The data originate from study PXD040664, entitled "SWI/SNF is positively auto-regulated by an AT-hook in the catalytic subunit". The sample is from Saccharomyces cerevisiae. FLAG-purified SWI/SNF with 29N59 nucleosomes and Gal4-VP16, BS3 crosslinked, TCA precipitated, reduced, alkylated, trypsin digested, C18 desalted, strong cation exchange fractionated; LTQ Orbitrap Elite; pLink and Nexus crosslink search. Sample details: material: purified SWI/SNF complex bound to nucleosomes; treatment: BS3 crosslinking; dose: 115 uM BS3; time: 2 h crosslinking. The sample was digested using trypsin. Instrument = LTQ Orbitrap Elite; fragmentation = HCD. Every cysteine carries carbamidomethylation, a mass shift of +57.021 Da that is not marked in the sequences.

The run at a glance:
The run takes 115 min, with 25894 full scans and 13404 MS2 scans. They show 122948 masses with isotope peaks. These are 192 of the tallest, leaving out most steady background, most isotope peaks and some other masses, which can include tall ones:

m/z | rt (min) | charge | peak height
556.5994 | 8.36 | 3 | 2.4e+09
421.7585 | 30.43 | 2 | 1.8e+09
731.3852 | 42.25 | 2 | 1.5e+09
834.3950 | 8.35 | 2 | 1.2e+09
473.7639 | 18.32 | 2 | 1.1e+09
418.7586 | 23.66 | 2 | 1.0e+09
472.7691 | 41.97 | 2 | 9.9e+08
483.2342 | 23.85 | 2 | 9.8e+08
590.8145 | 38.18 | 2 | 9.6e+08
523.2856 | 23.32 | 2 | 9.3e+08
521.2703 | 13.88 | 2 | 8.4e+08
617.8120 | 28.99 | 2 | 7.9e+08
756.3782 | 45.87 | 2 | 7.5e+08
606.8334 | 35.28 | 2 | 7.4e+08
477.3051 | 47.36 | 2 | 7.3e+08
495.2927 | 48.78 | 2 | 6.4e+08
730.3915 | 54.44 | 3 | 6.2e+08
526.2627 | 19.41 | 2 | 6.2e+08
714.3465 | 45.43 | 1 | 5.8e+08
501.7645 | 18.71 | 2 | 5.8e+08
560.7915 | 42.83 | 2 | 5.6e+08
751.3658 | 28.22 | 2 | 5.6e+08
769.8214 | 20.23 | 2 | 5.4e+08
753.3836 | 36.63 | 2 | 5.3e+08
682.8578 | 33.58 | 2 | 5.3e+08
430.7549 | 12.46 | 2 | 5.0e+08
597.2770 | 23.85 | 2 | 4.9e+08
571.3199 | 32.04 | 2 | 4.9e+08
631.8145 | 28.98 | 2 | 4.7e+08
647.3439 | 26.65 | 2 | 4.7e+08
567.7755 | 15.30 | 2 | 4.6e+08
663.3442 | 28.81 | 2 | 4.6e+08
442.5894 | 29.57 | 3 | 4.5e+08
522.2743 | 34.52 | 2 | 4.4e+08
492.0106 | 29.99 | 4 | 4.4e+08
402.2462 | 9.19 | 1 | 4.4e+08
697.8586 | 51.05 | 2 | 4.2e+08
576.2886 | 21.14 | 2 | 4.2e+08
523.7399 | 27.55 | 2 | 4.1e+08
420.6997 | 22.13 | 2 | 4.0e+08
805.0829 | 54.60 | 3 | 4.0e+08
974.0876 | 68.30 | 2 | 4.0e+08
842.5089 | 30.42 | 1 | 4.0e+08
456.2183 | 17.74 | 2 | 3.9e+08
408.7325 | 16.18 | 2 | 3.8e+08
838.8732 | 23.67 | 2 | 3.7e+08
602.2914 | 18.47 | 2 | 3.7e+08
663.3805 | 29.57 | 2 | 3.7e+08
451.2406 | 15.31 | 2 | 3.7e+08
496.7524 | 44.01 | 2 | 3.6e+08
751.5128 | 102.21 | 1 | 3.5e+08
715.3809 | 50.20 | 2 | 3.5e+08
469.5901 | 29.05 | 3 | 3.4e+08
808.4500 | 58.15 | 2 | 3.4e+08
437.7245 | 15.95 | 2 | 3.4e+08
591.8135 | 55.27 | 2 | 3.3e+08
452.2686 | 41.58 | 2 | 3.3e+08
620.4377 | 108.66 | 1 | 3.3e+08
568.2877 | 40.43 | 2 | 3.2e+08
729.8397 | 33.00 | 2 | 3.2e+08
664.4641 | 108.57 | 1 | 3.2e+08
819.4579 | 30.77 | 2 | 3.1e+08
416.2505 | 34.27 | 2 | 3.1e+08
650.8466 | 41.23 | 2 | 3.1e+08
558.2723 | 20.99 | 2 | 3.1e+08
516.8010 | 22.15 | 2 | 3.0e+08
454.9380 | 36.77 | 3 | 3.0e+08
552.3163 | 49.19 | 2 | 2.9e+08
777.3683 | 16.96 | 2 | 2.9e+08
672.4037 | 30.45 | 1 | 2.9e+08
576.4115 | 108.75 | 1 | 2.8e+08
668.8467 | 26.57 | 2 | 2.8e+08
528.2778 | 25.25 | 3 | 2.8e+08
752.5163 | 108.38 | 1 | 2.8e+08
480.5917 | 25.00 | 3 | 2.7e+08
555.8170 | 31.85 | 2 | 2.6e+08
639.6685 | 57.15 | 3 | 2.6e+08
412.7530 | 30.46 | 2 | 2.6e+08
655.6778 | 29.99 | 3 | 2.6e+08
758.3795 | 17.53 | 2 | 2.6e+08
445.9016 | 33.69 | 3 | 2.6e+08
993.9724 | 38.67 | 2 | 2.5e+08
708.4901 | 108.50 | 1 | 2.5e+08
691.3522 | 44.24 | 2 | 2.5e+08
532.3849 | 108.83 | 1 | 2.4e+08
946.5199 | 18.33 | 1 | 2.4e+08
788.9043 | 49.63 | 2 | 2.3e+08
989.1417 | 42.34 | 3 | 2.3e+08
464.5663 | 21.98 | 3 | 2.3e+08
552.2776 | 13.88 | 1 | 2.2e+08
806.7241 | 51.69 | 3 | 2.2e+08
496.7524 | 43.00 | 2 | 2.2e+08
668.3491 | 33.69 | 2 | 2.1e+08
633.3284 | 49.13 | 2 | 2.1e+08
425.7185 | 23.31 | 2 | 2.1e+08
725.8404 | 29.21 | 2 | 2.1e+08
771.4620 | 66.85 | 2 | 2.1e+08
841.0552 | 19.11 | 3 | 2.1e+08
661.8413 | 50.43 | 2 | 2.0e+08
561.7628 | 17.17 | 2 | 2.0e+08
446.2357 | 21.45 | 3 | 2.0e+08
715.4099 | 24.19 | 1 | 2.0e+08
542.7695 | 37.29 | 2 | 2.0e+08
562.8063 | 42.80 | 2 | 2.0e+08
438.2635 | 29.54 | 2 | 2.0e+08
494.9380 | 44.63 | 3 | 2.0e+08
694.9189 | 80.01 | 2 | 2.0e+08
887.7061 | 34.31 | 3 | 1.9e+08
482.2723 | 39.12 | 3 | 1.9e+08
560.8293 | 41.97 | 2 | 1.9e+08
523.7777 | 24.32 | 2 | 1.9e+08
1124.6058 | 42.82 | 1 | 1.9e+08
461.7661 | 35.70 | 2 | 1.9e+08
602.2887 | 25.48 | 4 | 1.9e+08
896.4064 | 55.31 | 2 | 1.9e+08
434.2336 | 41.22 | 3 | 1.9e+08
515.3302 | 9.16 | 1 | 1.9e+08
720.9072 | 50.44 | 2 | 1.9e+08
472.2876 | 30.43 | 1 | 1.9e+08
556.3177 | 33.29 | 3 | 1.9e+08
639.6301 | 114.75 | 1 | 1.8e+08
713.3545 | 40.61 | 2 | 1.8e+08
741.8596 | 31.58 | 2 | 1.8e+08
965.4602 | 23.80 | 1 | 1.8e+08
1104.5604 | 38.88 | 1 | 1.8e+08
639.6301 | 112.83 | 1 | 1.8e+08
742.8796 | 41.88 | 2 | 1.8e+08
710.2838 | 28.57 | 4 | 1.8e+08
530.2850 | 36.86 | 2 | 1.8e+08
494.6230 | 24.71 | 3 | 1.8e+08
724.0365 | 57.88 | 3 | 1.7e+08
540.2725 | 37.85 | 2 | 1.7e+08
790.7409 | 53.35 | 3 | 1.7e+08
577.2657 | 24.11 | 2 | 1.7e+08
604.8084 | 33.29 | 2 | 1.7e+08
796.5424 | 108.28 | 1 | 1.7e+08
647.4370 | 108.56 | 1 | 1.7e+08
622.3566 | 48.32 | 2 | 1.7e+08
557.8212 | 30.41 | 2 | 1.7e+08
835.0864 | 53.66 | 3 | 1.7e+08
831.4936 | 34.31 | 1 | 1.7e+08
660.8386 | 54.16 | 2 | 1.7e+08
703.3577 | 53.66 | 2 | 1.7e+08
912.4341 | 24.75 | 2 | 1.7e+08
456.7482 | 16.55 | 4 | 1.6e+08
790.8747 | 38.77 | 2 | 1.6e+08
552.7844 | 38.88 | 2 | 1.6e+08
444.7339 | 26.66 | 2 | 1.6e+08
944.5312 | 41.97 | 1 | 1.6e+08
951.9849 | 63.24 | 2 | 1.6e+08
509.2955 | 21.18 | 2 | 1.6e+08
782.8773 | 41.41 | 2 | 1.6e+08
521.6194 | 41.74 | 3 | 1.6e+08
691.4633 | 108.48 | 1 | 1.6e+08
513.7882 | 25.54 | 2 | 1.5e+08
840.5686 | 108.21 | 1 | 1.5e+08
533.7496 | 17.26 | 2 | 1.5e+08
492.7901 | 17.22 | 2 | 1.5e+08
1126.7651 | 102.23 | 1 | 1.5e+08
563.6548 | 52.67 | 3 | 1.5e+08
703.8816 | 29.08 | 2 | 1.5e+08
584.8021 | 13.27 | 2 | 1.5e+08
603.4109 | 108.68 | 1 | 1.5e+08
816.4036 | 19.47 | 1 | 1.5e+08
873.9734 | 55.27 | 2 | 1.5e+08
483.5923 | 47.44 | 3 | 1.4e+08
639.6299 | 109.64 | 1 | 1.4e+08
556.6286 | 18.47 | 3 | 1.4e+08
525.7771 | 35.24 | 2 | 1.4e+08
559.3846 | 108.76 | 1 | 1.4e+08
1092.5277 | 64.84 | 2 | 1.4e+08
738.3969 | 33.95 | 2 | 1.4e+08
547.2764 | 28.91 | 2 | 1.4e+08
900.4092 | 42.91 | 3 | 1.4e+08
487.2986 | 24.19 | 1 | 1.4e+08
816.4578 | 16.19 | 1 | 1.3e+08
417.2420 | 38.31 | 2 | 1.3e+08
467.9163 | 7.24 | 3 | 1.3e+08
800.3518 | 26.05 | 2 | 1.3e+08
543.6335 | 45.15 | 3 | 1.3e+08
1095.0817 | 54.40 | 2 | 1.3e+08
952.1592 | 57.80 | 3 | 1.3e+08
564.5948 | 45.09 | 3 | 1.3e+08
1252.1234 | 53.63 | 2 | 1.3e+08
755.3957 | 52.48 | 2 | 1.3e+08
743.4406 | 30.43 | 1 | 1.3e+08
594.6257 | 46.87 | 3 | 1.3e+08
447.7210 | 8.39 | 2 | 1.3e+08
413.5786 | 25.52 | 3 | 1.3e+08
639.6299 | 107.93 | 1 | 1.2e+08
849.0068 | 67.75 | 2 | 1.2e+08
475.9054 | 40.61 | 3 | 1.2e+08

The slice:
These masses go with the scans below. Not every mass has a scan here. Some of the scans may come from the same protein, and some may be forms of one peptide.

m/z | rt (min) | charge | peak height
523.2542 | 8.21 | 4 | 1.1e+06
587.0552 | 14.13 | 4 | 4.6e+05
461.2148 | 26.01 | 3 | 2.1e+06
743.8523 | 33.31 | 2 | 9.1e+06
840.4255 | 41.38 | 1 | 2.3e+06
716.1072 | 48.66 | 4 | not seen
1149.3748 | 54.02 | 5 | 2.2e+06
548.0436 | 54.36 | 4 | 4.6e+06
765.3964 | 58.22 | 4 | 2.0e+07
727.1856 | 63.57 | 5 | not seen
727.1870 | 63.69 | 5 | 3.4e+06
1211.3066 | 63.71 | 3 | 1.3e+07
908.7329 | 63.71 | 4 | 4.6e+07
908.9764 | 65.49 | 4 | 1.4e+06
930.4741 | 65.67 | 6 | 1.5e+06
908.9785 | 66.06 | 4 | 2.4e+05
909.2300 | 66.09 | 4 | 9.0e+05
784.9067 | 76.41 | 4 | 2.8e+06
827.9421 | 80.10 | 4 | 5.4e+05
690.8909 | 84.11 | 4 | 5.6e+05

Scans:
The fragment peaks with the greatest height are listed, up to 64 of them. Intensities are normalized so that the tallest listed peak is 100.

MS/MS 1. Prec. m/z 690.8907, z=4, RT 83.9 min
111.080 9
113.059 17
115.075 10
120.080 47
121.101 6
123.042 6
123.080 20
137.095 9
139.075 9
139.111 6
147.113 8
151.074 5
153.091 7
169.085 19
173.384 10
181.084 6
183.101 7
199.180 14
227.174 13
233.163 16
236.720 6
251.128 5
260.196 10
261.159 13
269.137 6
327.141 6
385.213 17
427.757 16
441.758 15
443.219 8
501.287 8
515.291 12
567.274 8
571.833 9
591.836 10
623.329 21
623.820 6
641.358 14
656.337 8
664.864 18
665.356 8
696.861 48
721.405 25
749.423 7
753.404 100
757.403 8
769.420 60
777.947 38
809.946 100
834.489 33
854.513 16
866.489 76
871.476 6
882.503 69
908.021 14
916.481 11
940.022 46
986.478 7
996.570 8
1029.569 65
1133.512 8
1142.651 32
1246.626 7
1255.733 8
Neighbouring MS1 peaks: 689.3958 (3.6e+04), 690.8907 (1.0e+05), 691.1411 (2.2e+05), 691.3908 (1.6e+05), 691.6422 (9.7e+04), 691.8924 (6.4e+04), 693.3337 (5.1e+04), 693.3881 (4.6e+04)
Interpretation: LERLEQLFLLIFPREDLDM[Oxidation]ILK
Assignment confidence: 0.90
Alternatives: nothing close
Protein: Regulatory protein GAL4 (GAL4, P04386)
Fragment assignments:
120.080 imm. F
147.113 y1
199.180 internal LL-CO
227.174 internal LL
233.163 internal LF-CO
260.196 y2
261.159 internal LF
385.213 b6^2
441.758 b7^2
515.291 b8^2
571.833 b9^2
623.329 y10^2
641.358 b5
664.864 y11-CH4SO^2
696.861 y11^2
721.405 y12-CH4SO^2
753.404 y12^2
769.420 b6
777.947 y13-CH4SO^2
809.946 y13^2
834.489 y14-CH4SO^2
854.513 a7
866.489 y14^2
882.503 b7
908.021 y15-CH4SO^2
940.022 y15^2
996.570 y16^2
1029.569 b8
1142.651 b9
1255.733 b10

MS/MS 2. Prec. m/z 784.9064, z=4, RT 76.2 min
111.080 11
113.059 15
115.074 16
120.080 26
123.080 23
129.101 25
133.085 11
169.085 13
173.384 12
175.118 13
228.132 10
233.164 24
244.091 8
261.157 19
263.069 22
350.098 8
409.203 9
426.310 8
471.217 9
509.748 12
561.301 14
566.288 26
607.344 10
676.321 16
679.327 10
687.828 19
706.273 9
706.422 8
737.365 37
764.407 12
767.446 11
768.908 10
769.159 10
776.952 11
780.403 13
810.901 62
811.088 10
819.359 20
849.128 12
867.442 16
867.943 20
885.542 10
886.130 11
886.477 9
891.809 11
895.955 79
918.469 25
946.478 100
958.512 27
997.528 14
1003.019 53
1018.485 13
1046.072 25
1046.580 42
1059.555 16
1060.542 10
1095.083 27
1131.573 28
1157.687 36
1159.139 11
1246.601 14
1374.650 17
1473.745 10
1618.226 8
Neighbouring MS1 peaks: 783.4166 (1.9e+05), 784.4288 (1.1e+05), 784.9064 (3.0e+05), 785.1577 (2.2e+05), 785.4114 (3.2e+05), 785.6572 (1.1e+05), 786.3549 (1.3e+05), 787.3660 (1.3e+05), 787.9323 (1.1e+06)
Interpretation: M[Oxidation]DSLQDIKALLTGLFVQDNVNKDAVTDR with an M+1 precursor
Assignment confidence: 0.99
Alternatives: nothing close
Protein: Regulatory protein GAL4 (GAL4, P04386)
Fragment assignments:
120.080 imm. F
175.118 y1
228.132 internal VQ
244.091 internal QD
263.069 b2
350.098 b3
426.310 internal IKAL
509.748 b9^2
561.301 y5
566.288 b10^2
676.321 y6
679.327 y12-NH3^2
687.828 y12^2
706.273 b6
737.365 y13^2
780.403 p-NH3^4
810.901 y14^2
819.359 b7
849.128 y23^3
867.442 y15^2
867.943 y15^2 iso1
891.809 y24^3
895.955 y16^2
918.469 y8
946.478 y17^2
958.512 y26^3
1003.019 b18^2
1018.485 b9
1059.555 y19^2
1095.083 y20^2
1131.573 b10
1159.139 y21^2
1246.601 y11
1374.650 y12
1473.745 y13

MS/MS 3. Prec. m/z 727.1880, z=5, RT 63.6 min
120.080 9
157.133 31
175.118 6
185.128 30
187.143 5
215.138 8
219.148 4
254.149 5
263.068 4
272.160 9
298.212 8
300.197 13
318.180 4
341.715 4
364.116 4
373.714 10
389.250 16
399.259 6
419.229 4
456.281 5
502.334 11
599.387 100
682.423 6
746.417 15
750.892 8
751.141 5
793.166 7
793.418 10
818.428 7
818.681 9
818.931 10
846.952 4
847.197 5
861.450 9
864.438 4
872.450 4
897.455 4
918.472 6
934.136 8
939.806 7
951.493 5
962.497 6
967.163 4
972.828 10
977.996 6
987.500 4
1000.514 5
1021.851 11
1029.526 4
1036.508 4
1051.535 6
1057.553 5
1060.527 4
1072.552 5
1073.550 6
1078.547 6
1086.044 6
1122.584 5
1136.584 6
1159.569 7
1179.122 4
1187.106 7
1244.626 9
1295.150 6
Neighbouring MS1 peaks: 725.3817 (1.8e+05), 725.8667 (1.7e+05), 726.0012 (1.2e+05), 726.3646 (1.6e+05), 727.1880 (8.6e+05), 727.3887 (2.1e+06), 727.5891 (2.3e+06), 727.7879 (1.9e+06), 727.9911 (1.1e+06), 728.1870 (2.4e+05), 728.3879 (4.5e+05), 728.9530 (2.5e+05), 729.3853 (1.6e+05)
Interpretation: ALLTGLFVQDNVNKDAVTDRLASVETDM[Oxidation]PLTLR
Assignment confidence: 0.90
Alternatives: nothing close
Protein: Regulatory protein GAL4 (GAL4, P04386)
Fragment assignments:
120.080 imm. F
157.133 a2
175.118 y1
185.128 b2
187.143 internal LT-CO
215.138 internal LT
254.149 internal LTG-H2O
263.068 internal DM[Oxidation]
272.160 internal LTG
298.212 b3
300.197 y5^2
318.180 internal GLF
341.715 y6-CH4SO^2
364.116 internal TDM[Oxidation]
373.714 y6^2
389.250 y3
399.259 b4
419.229 internal TGLF
456.281 b5
502.334 y4
599.387 y5
682.423 y6-CH4SO
746.417 y6
861.450 y7
939.806 y25^3
962.497 y8
972.828 y26^3
1021.851 y27^3
1078.547 y29^3

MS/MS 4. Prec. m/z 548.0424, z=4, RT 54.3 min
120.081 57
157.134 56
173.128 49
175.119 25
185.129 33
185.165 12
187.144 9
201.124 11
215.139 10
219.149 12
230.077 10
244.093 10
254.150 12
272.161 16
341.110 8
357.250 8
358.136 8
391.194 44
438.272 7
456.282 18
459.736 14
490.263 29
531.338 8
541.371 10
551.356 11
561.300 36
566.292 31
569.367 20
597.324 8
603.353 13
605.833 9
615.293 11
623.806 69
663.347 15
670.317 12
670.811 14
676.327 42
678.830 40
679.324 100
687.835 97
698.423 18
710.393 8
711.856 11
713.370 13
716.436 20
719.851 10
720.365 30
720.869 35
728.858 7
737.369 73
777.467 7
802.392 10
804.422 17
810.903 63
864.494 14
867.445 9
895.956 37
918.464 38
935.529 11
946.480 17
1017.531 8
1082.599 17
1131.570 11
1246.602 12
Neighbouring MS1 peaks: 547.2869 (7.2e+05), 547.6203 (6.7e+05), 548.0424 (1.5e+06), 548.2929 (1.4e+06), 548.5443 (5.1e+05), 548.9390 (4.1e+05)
Relative to scan 3, the neutral mass is about 1442.76 Da lighter. The peaks in common include that scan's b2, b5 and y1.
Interpretation: ALLTGLFVQDNVNKDAVTDR
Assignment confidence: 0.99
Alternatives: nothing close
Protein: Regulatory protein GAL4 (GAL4, P04386)
Fragment assignments:
120.081 imm. F
157.134 a2
173.128 internal VT-CO
175.119 y1
185.129 b2
187.144 internal LT-CO
201.124 internal VT
215.139 internal LT
230.077 internal DN
244.093 internal QD
254.150 internal LTG-H2O
272.161 internal LTG
358.136 internal QDN
391.194 y3
438.272 b5-H2O
456.282 b5
459.736 y8^2
490.263 y4
541.371 a6
551.356 b6-H2O
561.300 y5
566.292 y10^2
569.367 b6
615.293 y11-NH3^2
623.806 y11^2
676.327 y6
678.830 y12-H2O^2
679.324 y12-NH3^2
687.835 y12^2
698.423 b7-H2O
716.436 b7
728.858 y13-NH3^2
737.369 y13^2
802.392 y14-NH3^2
804.422 y7
810.903 y14^2
867.445 y15^2
895.956 y16^2
918.464 y8
946.480 y17^2
1017.531 y9
1131.570 y10
1246.602 y11

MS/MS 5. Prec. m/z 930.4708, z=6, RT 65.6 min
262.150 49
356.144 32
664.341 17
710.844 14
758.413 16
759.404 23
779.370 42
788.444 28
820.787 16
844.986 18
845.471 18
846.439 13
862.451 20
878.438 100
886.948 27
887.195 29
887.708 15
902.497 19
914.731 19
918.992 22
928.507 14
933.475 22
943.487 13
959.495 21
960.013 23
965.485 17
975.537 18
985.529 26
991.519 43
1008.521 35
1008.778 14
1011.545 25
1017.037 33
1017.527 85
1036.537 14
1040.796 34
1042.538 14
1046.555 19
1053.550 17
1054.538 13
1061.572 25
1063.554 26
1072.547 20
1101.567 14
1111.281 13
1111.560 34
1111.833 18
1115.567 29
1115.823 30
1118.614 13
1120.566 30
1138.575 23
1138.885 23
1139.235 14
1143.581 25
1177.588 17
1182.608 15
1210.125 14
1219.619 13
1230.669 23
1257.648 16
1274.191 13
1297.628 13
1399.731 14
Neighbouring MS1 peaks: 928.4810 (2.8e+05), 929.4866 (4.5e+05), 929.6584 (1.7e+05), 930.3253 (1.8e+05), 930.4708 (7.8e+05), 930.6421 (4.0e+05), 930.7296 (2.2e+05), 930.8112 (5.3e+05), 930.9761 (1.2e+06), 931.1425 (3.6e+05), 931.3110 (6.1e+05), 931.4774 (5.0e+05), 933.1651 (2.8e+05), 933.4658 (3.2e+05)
Interpretation: no reliable match

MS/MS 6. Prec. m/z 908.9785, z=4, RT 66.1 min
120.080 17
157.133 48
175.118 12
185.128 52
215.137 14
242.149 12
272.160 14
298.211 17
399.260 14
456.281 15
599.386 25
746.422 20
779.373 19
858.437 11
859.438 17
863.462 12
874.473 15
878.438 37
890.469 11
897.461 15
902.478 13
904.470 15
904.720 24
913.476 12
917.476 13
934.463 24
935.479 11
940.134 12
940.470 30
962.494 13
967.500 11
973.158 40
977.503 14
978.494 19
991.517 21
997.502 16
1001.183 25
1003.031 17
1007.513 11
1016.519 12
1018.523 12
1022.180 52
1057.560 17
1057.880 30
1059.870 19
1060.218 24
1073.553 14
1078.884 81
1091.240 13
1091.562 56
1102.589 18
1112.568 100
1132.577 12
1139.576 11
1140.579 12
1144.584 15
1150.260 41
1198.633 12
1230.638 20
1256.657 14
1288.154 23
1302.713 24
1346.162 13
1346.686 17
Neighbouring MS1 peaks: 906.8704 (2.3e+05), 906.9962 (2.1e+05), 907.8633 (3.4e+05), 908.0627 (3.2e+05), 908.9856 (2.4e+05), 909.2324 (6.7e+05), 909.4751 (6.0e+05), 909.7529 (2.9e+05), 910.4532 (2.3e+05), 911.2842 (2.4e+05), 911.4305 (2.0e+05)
Relative to scan 3, this peptide measures about 0.98 Da heavier. Shared peaks include that scan's b2, b3, b4, b5, y1, y5, y6 and y8. Shifted by that mass, divided by the ion's charge: that scan's y25^3 to 940.134, y26^3 to 973.158, y27^3 to 1022.180, y29^3 to 1078.884.
Interpretation: ALLTGLFVQDN[Deamidated]VNKDAVTDRLASVETDM[Oxidation]PLTLR
Assignment confidence: 0.55
Alternatives: ALLTGLFVQDNVNKDAVTDRLASVETDM[Oxidation]PLTLR with an M+1 precursor [0.10]; ALLTGLFVQDNVN[Deamidated]KDAVTDRLASVETDM[Oxidation]PLTLR [0.10]
Protein: Regulatory protein GAL4 (GAL4, P04386), if the peptide is right
Fragment assignments (first sequence):
120.080 imm. F
157.133 a2
175.118 y1
185.128 b2
215.137 internal LT
272.160 internal LTG
298.211 b3
399.260 b4
456.281 b5
599.386 y5
746.422 y6
858.437 y15-NH3^2
904.470 p-H2O^4
904.720 p-NH3^4
917.476 y16^2
940.134 y25^3
940.470 y25^3 iso1
962.494 y8
973.158 y26^3
1022.180 y27^3
1059.870 y28^3
1078.884 y29^3
1112.568 y30^3
1150.260 y31^3
1198.633 y22-CH4SO^2
1230.638 y22^2
1288.154 y23^2

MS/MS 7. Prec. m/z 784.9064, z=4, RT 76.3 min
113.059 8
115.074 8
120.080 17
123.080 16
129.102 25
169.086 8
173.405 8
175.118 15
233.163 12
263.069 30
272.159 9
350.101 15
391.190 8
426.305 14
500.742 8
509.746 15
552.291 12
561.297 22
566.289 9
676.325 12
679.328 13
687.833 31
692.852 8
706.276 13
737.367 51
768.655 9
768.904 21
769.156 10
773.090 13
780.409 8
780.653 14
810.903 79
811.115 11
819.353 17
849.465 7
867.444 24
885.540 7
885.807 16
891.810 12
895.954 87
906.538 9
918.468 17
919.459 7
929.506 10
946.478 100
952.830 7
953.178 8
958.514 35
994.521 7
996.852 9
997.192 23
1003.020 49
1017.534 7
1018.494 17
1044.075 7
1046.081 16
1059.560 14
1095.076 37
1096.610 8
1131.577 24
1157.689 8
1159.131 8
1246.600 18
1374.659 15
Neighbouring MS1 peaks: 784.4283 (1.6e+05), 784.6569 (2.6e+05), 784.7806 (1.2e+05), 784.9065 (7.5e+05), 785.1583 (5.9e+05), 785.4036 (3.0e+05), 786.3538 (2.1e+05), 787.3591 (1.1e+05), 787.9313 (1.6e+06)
Interpretation: M[Oxidation]DSLQDIKALLTGLFVQDNVNKDAVTDR with an M+1 precursor
Assignment confidence: 0.99
Alternatives: nothing close
Protein: Regulatory protein GAL4 (GAL4, P04386)
Fragment assignments:
120.080 imm. F
175.118 y1
263.069 b2
272.159 internal LTG
350.101 b3
391.190 y3
426.305 internal IKAL
500.742 b9-H2O^2
509.746 b9^2
561.297 y5
566.289 b10^2
676.325 y6
687.833 y12^2
706.276 b6
737.367 y13^2
768.655 p-CH4SO^4
768.904 p-CH4SO^4 iso1
769.156 p-CH4SO^4 iso2
773.090 y21^3
810.903 y14^2
819.353 b7
867.444 y15^2
891.810 y24^3
895.954 y16^2
918.468 y8
929.506 y25^3
946.478 y17^2
958.514 y26^3
996.852 y27^3
997.192 y27^3 iso1
1003.020 b18^2
1017.534 y9
1018.494 b9
1059.560 y19^2
1095.076 y20^2
1131.577 b10
1159.131 y21^2
1246.600 y11
1374.659 y12

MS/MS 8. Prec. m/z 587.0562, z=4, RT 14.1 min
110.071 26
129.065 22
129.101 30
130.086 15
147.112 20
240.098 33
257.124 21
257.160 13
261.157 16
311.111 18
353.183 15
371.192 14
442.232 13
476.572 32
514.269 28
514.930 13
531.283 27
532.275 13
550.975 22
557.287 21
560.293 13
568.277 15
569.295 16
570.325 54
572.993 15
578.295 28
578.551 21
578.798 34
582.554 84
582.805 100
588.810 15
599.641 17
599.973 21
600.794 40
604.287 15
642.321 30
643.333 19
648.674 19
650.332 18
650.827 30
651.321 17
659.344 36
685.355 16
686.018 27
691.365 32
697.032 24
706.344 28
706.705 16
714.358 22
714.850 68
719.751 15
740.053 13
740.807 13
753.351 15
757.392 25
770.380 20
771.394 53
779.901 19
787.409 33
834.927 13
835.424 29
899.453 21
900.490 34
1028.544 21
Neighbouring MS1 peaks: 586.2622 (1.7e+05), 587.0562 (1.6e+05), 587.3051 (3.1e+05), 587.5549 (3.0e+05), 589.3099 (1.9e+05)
Interpretation: QQQQQFRHHVQIQQQQQK
Assignment confidence: 0.90
Alternatives: nothing close
Protein: SWI/SNF chromatin-remodeling complex subunit SNF5 (SNF5, P18480)
Fragment assignments:
110.071 imm. H
129.101 y1-H2O
130.086 y1-NH3
147.112 y1
240.098 b2-NH3
257.124 b2
257.160 y2-H2O
442.232 y7-NH3^2
514.269 y4-NH3
531.283 y4
560.293 internal QQFR
569.295 internal QFRH
578.295 internal FRHH
582.554 p-H2O^4
582.805 p-NH3^4
600.794 b9-H2O^2
642.321 y5-NH3
650.332 b10-H2O^2
650.827 b10-NH3^2
659.344 y5
697.032 y16^3
714.358 b11-H2O^2
714.850 b11-NH3^2
770.380 y6-NH3
771.394 b12-NH3^2
779.901 b12^2
787.409 y6
834.927 b13-H2O^2
835.424 b13-NH3^2
899.453 b14-NH3^2
900.490 y7
1028.544 y8

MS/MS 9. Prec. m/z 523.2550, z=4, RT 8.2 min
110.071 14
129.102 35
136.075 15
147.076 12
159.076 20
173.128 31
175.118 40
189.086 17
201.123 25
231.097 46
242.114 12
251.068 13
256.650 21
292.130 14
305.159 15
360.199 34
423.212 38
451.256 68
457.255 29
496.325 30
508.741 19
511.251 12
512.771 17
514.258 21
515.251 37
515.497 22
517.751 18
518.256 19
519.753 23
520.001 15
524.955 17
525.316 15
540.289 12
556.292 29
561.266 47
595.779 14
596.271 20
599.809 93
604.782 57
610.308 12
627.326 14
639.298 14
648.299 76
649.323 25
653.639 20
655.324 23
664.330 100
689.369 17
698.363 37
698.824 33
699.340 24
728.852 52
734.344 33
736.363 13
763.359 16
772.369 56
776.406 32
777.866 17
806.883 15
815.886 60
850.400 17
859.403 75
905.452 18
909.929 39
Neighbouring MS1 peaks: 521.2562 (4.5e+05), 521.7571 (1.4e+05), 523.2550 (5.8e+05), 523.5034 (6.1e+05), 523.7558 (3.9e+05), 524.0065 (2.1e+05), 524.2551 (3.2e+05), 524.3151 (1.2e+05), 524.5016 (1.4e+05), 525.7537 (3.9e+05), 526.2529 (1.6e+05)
Interpretation: QHRISATSSSEESSNKGQR with an M+1 precursor
Assignment confidence: 0.60
Alternatives: Q[Deamidated]HRISATSSSEESSNKGQR [0.35]
The 1 Da shift has two readings: isotope or deamidation.
Protein: Regulatory protein GAL4 (GAL4, P04386)
Fragment assignments (first sequence):
110.071 imm. H
175.118 y1
360.199 y3
508.741 y9-H2O^2
517.751 y9^2
518.256 y9^2 iso1
519.753 b10-NH3^2
561.266 y10^2
595.779 y11-H2O^2
596.271 y11-NH3^2
604.782 y11^2
639.298 y12-H2O^2
648.299 y12^2
689.369 y6
698.824 y13^2
734.344 y14^2
776.406 y7
777.866 y15^2
905.452 y8

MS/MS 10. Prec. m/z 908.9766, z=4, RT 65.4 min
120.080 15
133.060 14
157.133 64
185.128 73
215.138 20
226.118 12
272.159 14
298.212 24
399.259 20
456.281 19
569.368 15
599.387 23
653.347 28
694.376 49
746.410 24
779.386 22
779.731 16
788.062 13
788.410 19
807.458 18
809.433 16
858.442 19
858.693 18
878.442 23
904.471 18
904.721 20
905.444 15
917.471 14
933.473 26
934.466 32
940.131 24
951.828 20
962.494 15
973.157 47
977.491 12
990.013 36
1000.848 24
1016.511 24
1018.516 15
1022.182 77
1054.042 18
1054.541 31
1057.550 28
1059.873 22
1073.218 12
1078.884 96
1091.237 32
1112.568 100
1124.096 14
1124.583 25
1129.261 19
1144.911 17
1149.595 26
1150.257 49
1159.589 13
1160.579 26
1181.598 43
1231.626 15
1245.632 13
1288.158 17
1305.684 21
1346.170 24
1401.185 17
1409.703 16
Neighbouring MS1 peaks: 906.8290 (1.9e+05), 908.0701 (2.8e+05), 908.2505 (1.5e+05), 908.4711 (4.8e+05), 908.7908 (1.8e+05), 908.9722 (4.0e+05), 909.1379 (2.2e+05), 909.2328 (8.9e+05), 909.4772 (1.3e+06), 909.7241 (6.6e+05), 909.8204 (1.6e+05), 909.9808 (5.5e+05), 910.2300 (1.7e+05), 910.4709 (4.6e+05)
Compared with scan 3, the neutral mass is about 0.97 Da heavier. Shared peaks include that scan's b2, b3, b4, b5, y5, y6 and y8. Moved by the same mass, divided by the ion's charge: scan 3's y25^3 to 940.131, y26^3 to 973.157, y27^3 to 1022.182, y29^3 to 1078.884.
Interpretation: ALLTGLFVQDNVN[Deamidated]KDAVTDRLASVETDM[Oxidation]PLTLR
Assignment confidence: 0.60
Alternatives: ALLTGLFVQDN[Deamidated]VNKDAVTDRLASVETDM[Oxidation]PLTLR [0.05]
The peaks do not settle the modification site.
Protein: Regulatory protein GAL4 (GAL4, P04386), if the peptide is right
Fragment assignments (first sequence):
120.080 imm. F
157.133 a2
185.128 b2
215.138 internal LT
272.159 internal LTG
298.212 b3
399.259 b4
456.281 b5
569.368 b6
599.387 y5
746.410 y6
788.062 y21^3
809.433 y14^2
858.442 y15-NH3^2
904.471 p-H2O^4
904.721 p-NH3^4
917.471 y16^2
940.131 y25^3
962.494 y8
973.157 y26^3
1022.182 y27^3
1059.873 y28^3
1078.884 y29^3
1112.568 y30^3
1124.096 y20^2
1149.595 y21-CH4SO^2
1150.257 y31^3
1181.598 y21^2
1288.158 y23^2
1401.185 y25-NH3^2
1409.703 y25^2

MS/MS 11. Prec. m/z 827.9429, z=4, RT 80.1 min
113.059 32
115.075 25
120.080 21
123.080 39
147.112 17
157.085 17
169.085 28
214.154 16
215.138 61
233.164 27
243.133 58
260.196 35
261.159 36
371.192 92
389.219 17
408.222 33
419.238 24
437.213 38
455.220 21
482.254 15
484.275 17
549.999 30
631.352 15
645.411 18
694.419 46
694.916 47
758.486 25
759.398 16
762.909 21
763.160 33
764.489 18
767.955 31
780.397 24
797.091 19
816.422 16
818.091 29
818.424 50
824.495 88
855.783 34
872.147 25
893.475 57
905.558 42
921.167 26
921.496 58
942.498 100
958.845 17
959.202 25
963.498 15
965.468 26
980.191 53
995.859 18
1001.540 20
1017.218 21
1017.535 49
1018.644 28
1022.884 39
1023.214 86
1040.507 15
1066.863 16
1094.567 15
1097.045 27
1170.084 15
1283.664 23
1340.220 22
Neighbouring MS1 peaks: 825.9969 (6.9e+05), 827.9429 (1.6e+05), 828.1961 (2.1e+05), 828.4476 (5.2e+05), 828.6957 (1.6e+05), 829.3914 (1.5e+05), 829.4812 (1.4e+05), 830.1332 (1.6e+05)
Interpretation: LEQLFLLIFPREDLDM[Oxidation]ILKM[Oxidation]DSLQDIK
Assignment confidence: 0.90
Alternatives: nothing close
Protein: Regulatory protein GAL4 (GAL4, P04386)
Fragment assignments:
120.080 imm. F
147.112 y1
215.138 a2
243.133 b2
260.196 y2
371.192 b3
389.219 internal QLF
484.275 b4
631.352 b5
780.397 y19^3
818.091 y20^3
818.424 y7
855.783 y21^3
893.475 y22^3
942.498 y23^3
965.468 y8
980.191 y24^3
1022.884 y25^3
1023.214 y25^3 iso1
1170.084 y19^2

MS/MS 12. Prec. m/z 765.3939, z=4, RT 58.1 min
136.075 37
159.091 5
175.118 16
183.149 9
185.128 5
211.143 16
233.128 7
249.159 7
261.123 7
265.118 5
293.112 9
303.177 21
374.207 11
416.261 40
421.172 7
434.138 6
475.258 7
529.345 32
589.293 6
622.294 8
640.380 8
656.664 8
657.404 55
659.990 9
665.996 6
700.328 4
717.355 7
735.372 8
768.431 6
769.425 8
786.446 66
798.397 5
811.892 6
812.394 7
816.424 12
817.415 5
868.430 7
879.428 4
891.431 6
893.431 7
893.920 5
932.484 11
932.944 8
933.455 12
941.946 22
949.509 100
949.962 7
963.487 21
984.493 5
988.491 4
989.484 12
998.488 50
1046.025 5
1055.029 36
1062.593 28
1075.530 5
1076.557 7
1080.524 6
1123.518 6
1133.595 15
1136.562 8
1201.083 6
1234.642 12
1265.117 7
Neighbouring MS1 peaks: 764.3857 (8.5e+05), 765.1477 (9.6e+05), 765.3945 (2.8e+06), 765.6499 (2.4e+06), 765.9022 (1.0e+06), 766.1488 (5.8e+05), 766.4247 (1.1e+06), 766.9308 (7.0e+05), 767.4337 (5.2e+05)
Interpretation: LPYPTYWSDKKADTDTLLYEQIIQR with an M+1 precursor
Assignment confidence: 0.99
Alternatives: nothing close
Protein: SWI/SNF chromatin-remodeling complex subunit SNF5 (SNF5, P18480)
Fragment assignments:
136.075 imm. Y
159.091 imm. W
175.118 y1
183.149 a2
211.143 b2
233.128 internal PY-CO
261.123 internal PY
265.118 internal TY
293.112 internal YE
303.177 y2
374.207 b3
416.261 y3
421.172 internal YEQ
475.258 y7^2
529.345 y4
640.380 y5-NH3
657.404 y5
665.996 b17^3
717.355 b6-H2O
735.372 b6
768.431 y6-H2O
769.425 y6-NH3
786.446 y6
891.431 b15^2
932.484 y7-NH3
932.944 b16-H2O^2
941.946 b16^2
949.509 y7
989.484 b17-H2O^2
998.488 b17^2
1046.025 b18-H2O^2
1055.029 b18^2
1062.593 y8
1123.518 b9
1136.562 b19^2
1201.083 b20^2
1265.117 b21^2

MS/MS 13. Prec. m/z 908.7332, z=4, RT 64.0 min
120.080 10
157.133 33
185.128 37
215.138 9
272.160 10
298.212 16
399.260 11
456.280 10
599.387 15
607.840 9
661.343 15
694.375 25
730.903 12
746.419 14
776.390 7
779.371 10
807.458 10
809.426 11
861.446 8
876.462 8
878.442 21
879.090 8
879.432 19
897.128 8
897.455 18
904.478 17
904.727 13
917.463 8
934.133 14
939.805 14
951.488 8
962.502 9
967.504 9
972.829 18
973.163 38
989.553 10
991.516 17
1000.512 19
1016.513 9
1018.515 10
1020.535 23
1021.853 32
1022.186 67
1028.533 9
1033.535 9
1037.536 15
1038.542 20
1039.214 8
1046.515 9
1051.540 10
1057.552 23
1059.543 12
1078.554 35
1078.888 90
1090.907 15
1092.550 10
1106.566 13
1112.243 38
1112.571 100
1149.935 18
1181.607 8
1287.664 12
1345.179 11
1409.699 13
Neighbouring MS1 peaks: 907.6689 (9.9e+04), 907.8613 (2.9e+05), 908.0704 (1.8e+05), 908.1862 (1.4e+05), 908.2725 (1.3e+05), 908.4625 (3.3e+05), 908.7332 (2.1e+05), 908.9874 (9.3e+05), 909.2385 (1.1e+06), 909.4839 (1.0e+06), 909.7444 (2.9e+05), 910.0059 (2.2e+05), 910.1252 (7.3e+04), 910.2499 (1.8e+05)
The same neutral mass as scan 3, at another charge and at about the same time. The peaks in common include that scan's y5, y6, y7, y8, y25^3, y26^3, y27^3 and y29^3.
Interpretation: ALLTGLFVQDNVNKDAVTDRLASVETDM[Oxidation]PLTLR
Assignment confidence: 0.90
Alternatives: nothing close
Protein: Regulatory protein GAL4 (GAL4, P04386)
Fragment assignments:
120.080 imm. F
157.133 a2
185.128 b2
272.160 internal LTG
298.212 b3
399.260 b4
456.280 b5
599.387 y5
746.419 y6
809.426 y14^2
861.446 y7
897.128 y24^3
897.455 y24^3 iso1
904.478 p-NH3^4
904.727 p-NH3^4 iso1
917.463 y16^2
939.805 y25^3
962.502 y8
972.829 y26^3
973.163 y26^3 iso1
1021.853 y27^3
1022.186 y27^3 iso1
1051.540 y19-NH3^2
1059.543 y28^3
1078.554 y29^3
1078.888 y29^3 iso1
1112.243 y30^3
1112.571 y30^3 iso1
1149.935 y31^3
1287.664 y23^2
1345.179 y24^2

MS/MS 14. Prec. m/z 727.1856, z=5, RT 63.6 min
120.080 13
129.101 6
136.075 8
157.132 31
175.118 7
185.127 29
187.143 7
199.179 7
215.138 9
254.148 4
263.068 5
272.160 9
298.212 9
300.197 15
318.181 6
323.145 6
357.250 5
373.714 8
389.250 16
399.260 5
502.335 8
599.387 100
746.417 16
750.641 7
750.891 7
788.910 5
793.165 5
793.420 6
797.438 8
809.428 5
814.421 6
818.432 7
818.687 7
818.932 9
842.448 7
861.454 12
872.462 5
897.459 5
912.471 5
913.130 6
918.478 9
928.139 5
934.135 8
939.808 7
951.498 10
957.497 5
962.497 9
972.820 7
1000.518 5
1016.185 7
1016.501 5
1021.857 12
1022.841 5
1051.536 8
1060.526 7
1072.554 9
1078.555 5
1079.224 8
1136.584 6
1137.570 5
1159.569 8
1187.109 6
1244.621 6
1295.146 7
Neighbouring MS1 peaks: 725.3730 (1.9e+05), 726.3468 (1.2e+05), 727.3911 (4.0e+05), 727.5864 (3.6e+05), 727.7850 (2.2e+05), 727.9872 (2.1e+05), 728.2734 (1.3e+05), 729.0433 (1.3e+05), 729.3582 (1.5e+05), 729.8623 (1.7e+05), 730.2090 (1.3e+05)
Same precursor as scan 3 and at about the same time. Shared peaks include scan 3's y6, y6^2, y7, y8, y25^3, y26^3, y27^3 and y29^3.
Interpretation: ALLTGLFVQDNVNKDAVTDRLASVETDM[Oxidation]PLTLR
Assignment confidence: 0.90
Alternatives: nothing close
Protein: Regulatory protein GAL4 (GAL4, P04386)
Fragment assignments:
120.080 imm. F
157.132 a2
175.118 y1
185.127 b2
187.143 internal LT-CO
215.138 internal LT
254.148 internal LTG-H2O
263.068 internal DM[Oxidation]
272.160 internal LTG
298.212 b3
300.197 y5^2
318.181 internal GLF
373.714 y6^2
389.250 y3
399.260 b4
502.335 y4
599.387 y5
746.417 y6
809.428 y14^2
861.454 y7
939.808 y25^3
962.497 y8
972.820 y26^3
1021.857 y27^3
1051.536 y19-NH3^2
1078.555 y29^3

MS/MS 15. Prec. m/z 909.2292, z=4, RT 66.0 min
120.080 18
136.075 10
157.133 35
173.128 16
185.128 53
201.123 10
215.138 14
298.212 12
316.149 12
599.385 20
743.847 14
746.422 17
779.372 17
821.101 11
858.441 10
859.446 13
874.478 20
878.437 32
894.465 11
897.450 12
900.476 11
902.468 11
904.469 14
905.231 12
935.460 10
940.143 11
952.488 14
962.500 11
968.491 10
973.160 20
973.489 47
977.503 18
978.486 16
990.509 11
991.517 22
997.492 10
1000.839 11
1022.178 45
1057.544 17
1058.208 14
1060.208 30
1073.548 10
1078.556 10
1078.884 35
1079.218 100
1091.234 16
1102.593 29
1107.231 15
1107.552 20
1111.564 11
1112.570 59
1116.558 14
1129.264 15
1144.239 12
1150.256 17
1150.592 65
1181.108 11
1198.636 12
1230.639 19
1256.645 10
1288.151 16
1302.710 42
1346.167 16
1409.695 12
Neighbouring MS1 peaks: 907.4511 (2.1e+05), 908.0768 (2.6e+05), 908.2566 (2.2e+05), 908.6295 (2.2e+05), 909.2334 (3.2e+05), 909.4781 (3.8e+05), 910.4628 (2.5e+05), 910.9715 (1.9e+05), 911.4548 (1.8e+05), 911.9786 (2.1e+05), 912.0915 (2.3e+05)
Interpretation: ALLTGLFVQDN[Deamidated]VNKDAVTDRLASVETDM[Oxidation]PLTLR with an M+1 precursor
Assignment confidence: 0.85
Alternatives: ALLTGLFVQ[Deamidated]DNVNKDAVTDRLASVETDM[Oxidation]PLTLR with an M+1 precursor [0.05]
Protein: Regulatory protein GAL4 (GAL4, P04386)
Fragment assignments (first sequence):
120.080 imm. F
157.133 a2
185.128 b2
298.212 b3
316.149 internal VTD
599.385 y5
746.422 y6
858.441 y15-NH3^2
897.450 y24^3
900.476 b17^2
904.469 p-H2O^4
940.143 y25^3
962.500 y8
973.160 y26^3
973.489 y26^3 iso1
1022.178 y27^3
1078.884 y29^3
1079.218 y29^3 iso1
1112.570 y30^3
1150.256 y31^3
1150.592 y31^3 iso1
1181.108 y21^2
1198.636 y22-CH4SO^2
1230.639 y22^2
1288.151 y23^2
1409.695 y25^2

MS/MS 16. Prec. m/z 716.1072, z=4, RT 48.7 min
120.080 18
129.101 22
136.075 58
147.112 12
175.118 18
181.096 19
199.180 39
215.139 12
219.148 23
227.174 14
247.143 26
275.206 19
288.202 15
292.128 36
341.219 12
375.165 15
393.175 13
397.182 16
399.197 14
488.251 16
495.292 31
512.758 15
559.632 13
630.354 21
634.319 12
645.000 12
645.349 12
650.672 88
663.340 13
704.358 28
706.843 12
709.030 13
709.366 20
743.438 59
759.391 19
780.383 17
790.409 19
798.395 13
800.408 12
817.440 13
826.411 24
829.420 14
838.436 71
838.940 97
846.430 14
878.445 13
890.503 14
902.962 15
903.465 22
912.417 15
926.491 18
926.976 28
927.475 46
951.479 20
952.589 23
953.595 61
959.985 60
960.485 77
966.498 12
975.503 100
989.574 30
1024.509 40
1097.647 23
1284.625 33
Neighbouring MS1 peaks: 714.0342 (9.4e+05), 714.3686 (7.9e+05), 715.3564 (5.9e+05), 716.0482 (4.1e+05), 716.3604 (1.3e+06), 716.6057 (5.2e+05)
Interpretation: YQTIQYDPPETKLPYPTYWSDKK
Assignment confidence: 0.99
Alternatives: nothing close
Protein: SWI/SNF chromatin-remodeling complex subunit SNF5 (SNF5, P18480)
Fragment assignments:
129.101 y1-H2O
136.075 imm. Y
147.112 y1
275.206 y2
292.128 b2
375.165 b3-H2O
393.175 b3
488.251 b4-H2O
512.758 y8^2
634.319 b5
650.672 y16^3
663.340 y5
780.383 b13-H2O^2
826.411 y6
878.445 y14^2
912.417 b7
926.976 y15^2
927.475 y15^2 iso1
966.498 y16-H2O^2
975.503 y16^2
1024.509 y8
1284.625 y10

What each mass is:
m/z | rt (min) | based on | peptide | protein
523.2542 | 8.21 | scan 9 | QHRISATSSSEESSNKGQR with an M+1 precursor (uncertain) | GAL4
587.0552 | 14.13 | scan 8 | QQQQQFRHHVQIQQQQQK | SNF5
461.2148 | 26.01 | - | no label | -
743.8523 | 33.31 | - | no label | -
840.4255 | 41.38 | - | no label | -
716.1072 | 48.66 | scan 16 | YQTIQYDPPETKLPYPTYWSDKK | SNF5
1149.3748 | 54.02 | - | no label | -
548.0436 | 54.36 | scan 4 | ALLTGLFVQDNVNKDAVTDR | GAL4
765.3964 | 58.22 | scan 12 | LPYPTYWSDKKADTDTLLYEQIIQR with an M+1 precursor | SNF5
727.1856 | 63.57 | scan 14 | ALLTGLFVQDNVNKDAVTDRLASVETDM[Oxidation]PLTLR | GAL4
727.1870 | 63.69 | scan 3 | ALLTGLFVQDNVNKDAVTDRLASVETDM[Oxidation]PLTLR | GAL4
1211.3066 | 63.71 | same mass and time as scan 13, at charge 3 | ALLTGLFVQDNVNKDAVTDRLASVETDM[Oxidation]PLTLR | GAL4
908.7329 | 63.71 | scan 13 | ALLTGLFVQDNVNKDAVTDRLASVETDM[Oxidation]PLTLR | GAL4
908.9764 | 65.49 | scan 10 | ALLTGLFVQDNVN[Deamidated]KDAVTDRLASVETDM[Oxidation]PLTLR (uncertain) | GAL4, if the peptide is right
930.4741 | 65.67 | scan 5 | no label | -
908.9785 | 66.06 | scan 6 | ALLTGLFVQDN[Deamidated]VNKDAVTDRLASVETDM[Oxidation]PLTLR (uncertain) | GAL4, if the peptide is right
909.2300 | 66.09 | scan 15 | ALLTGLFVQDN[Deamidated]VNKDAVTDRLASVETDM[Oxidation]PLTLR with an M+1 precursor | GAL4
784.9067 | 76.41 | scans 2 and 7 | M[Oxidation]DSLQDIKALLTGLFVQDNVNKDAVTDR with an M+1 precursor | GAL4
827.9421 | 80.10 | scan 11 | LEQLFLLIFPREDLDM[Oxidation]ILKM[Oxidation]DSLQDIK | GAL4
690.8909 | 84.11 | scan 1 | LERLEQLFLLIFPREDLDM[Oxidation]ILK | GAL4

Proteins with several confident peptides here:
- Scans 1, 2, 3, 4, 7, 9, 11, 13, 14 and 15: 6 peptides of Regulatory protein GAL4 (GAL4, P04386). These scans cover residues 61-142 of its 881 residues. Scans 6 and 10 may belong here too.
- Scans 8, 12 and 16: 3 peptides of SWI/SNF chromatin-remodeling complex subunit SNF5 (SNF5, P18480). These scans cover residues 206-223 and 309-345 of its 905 residues.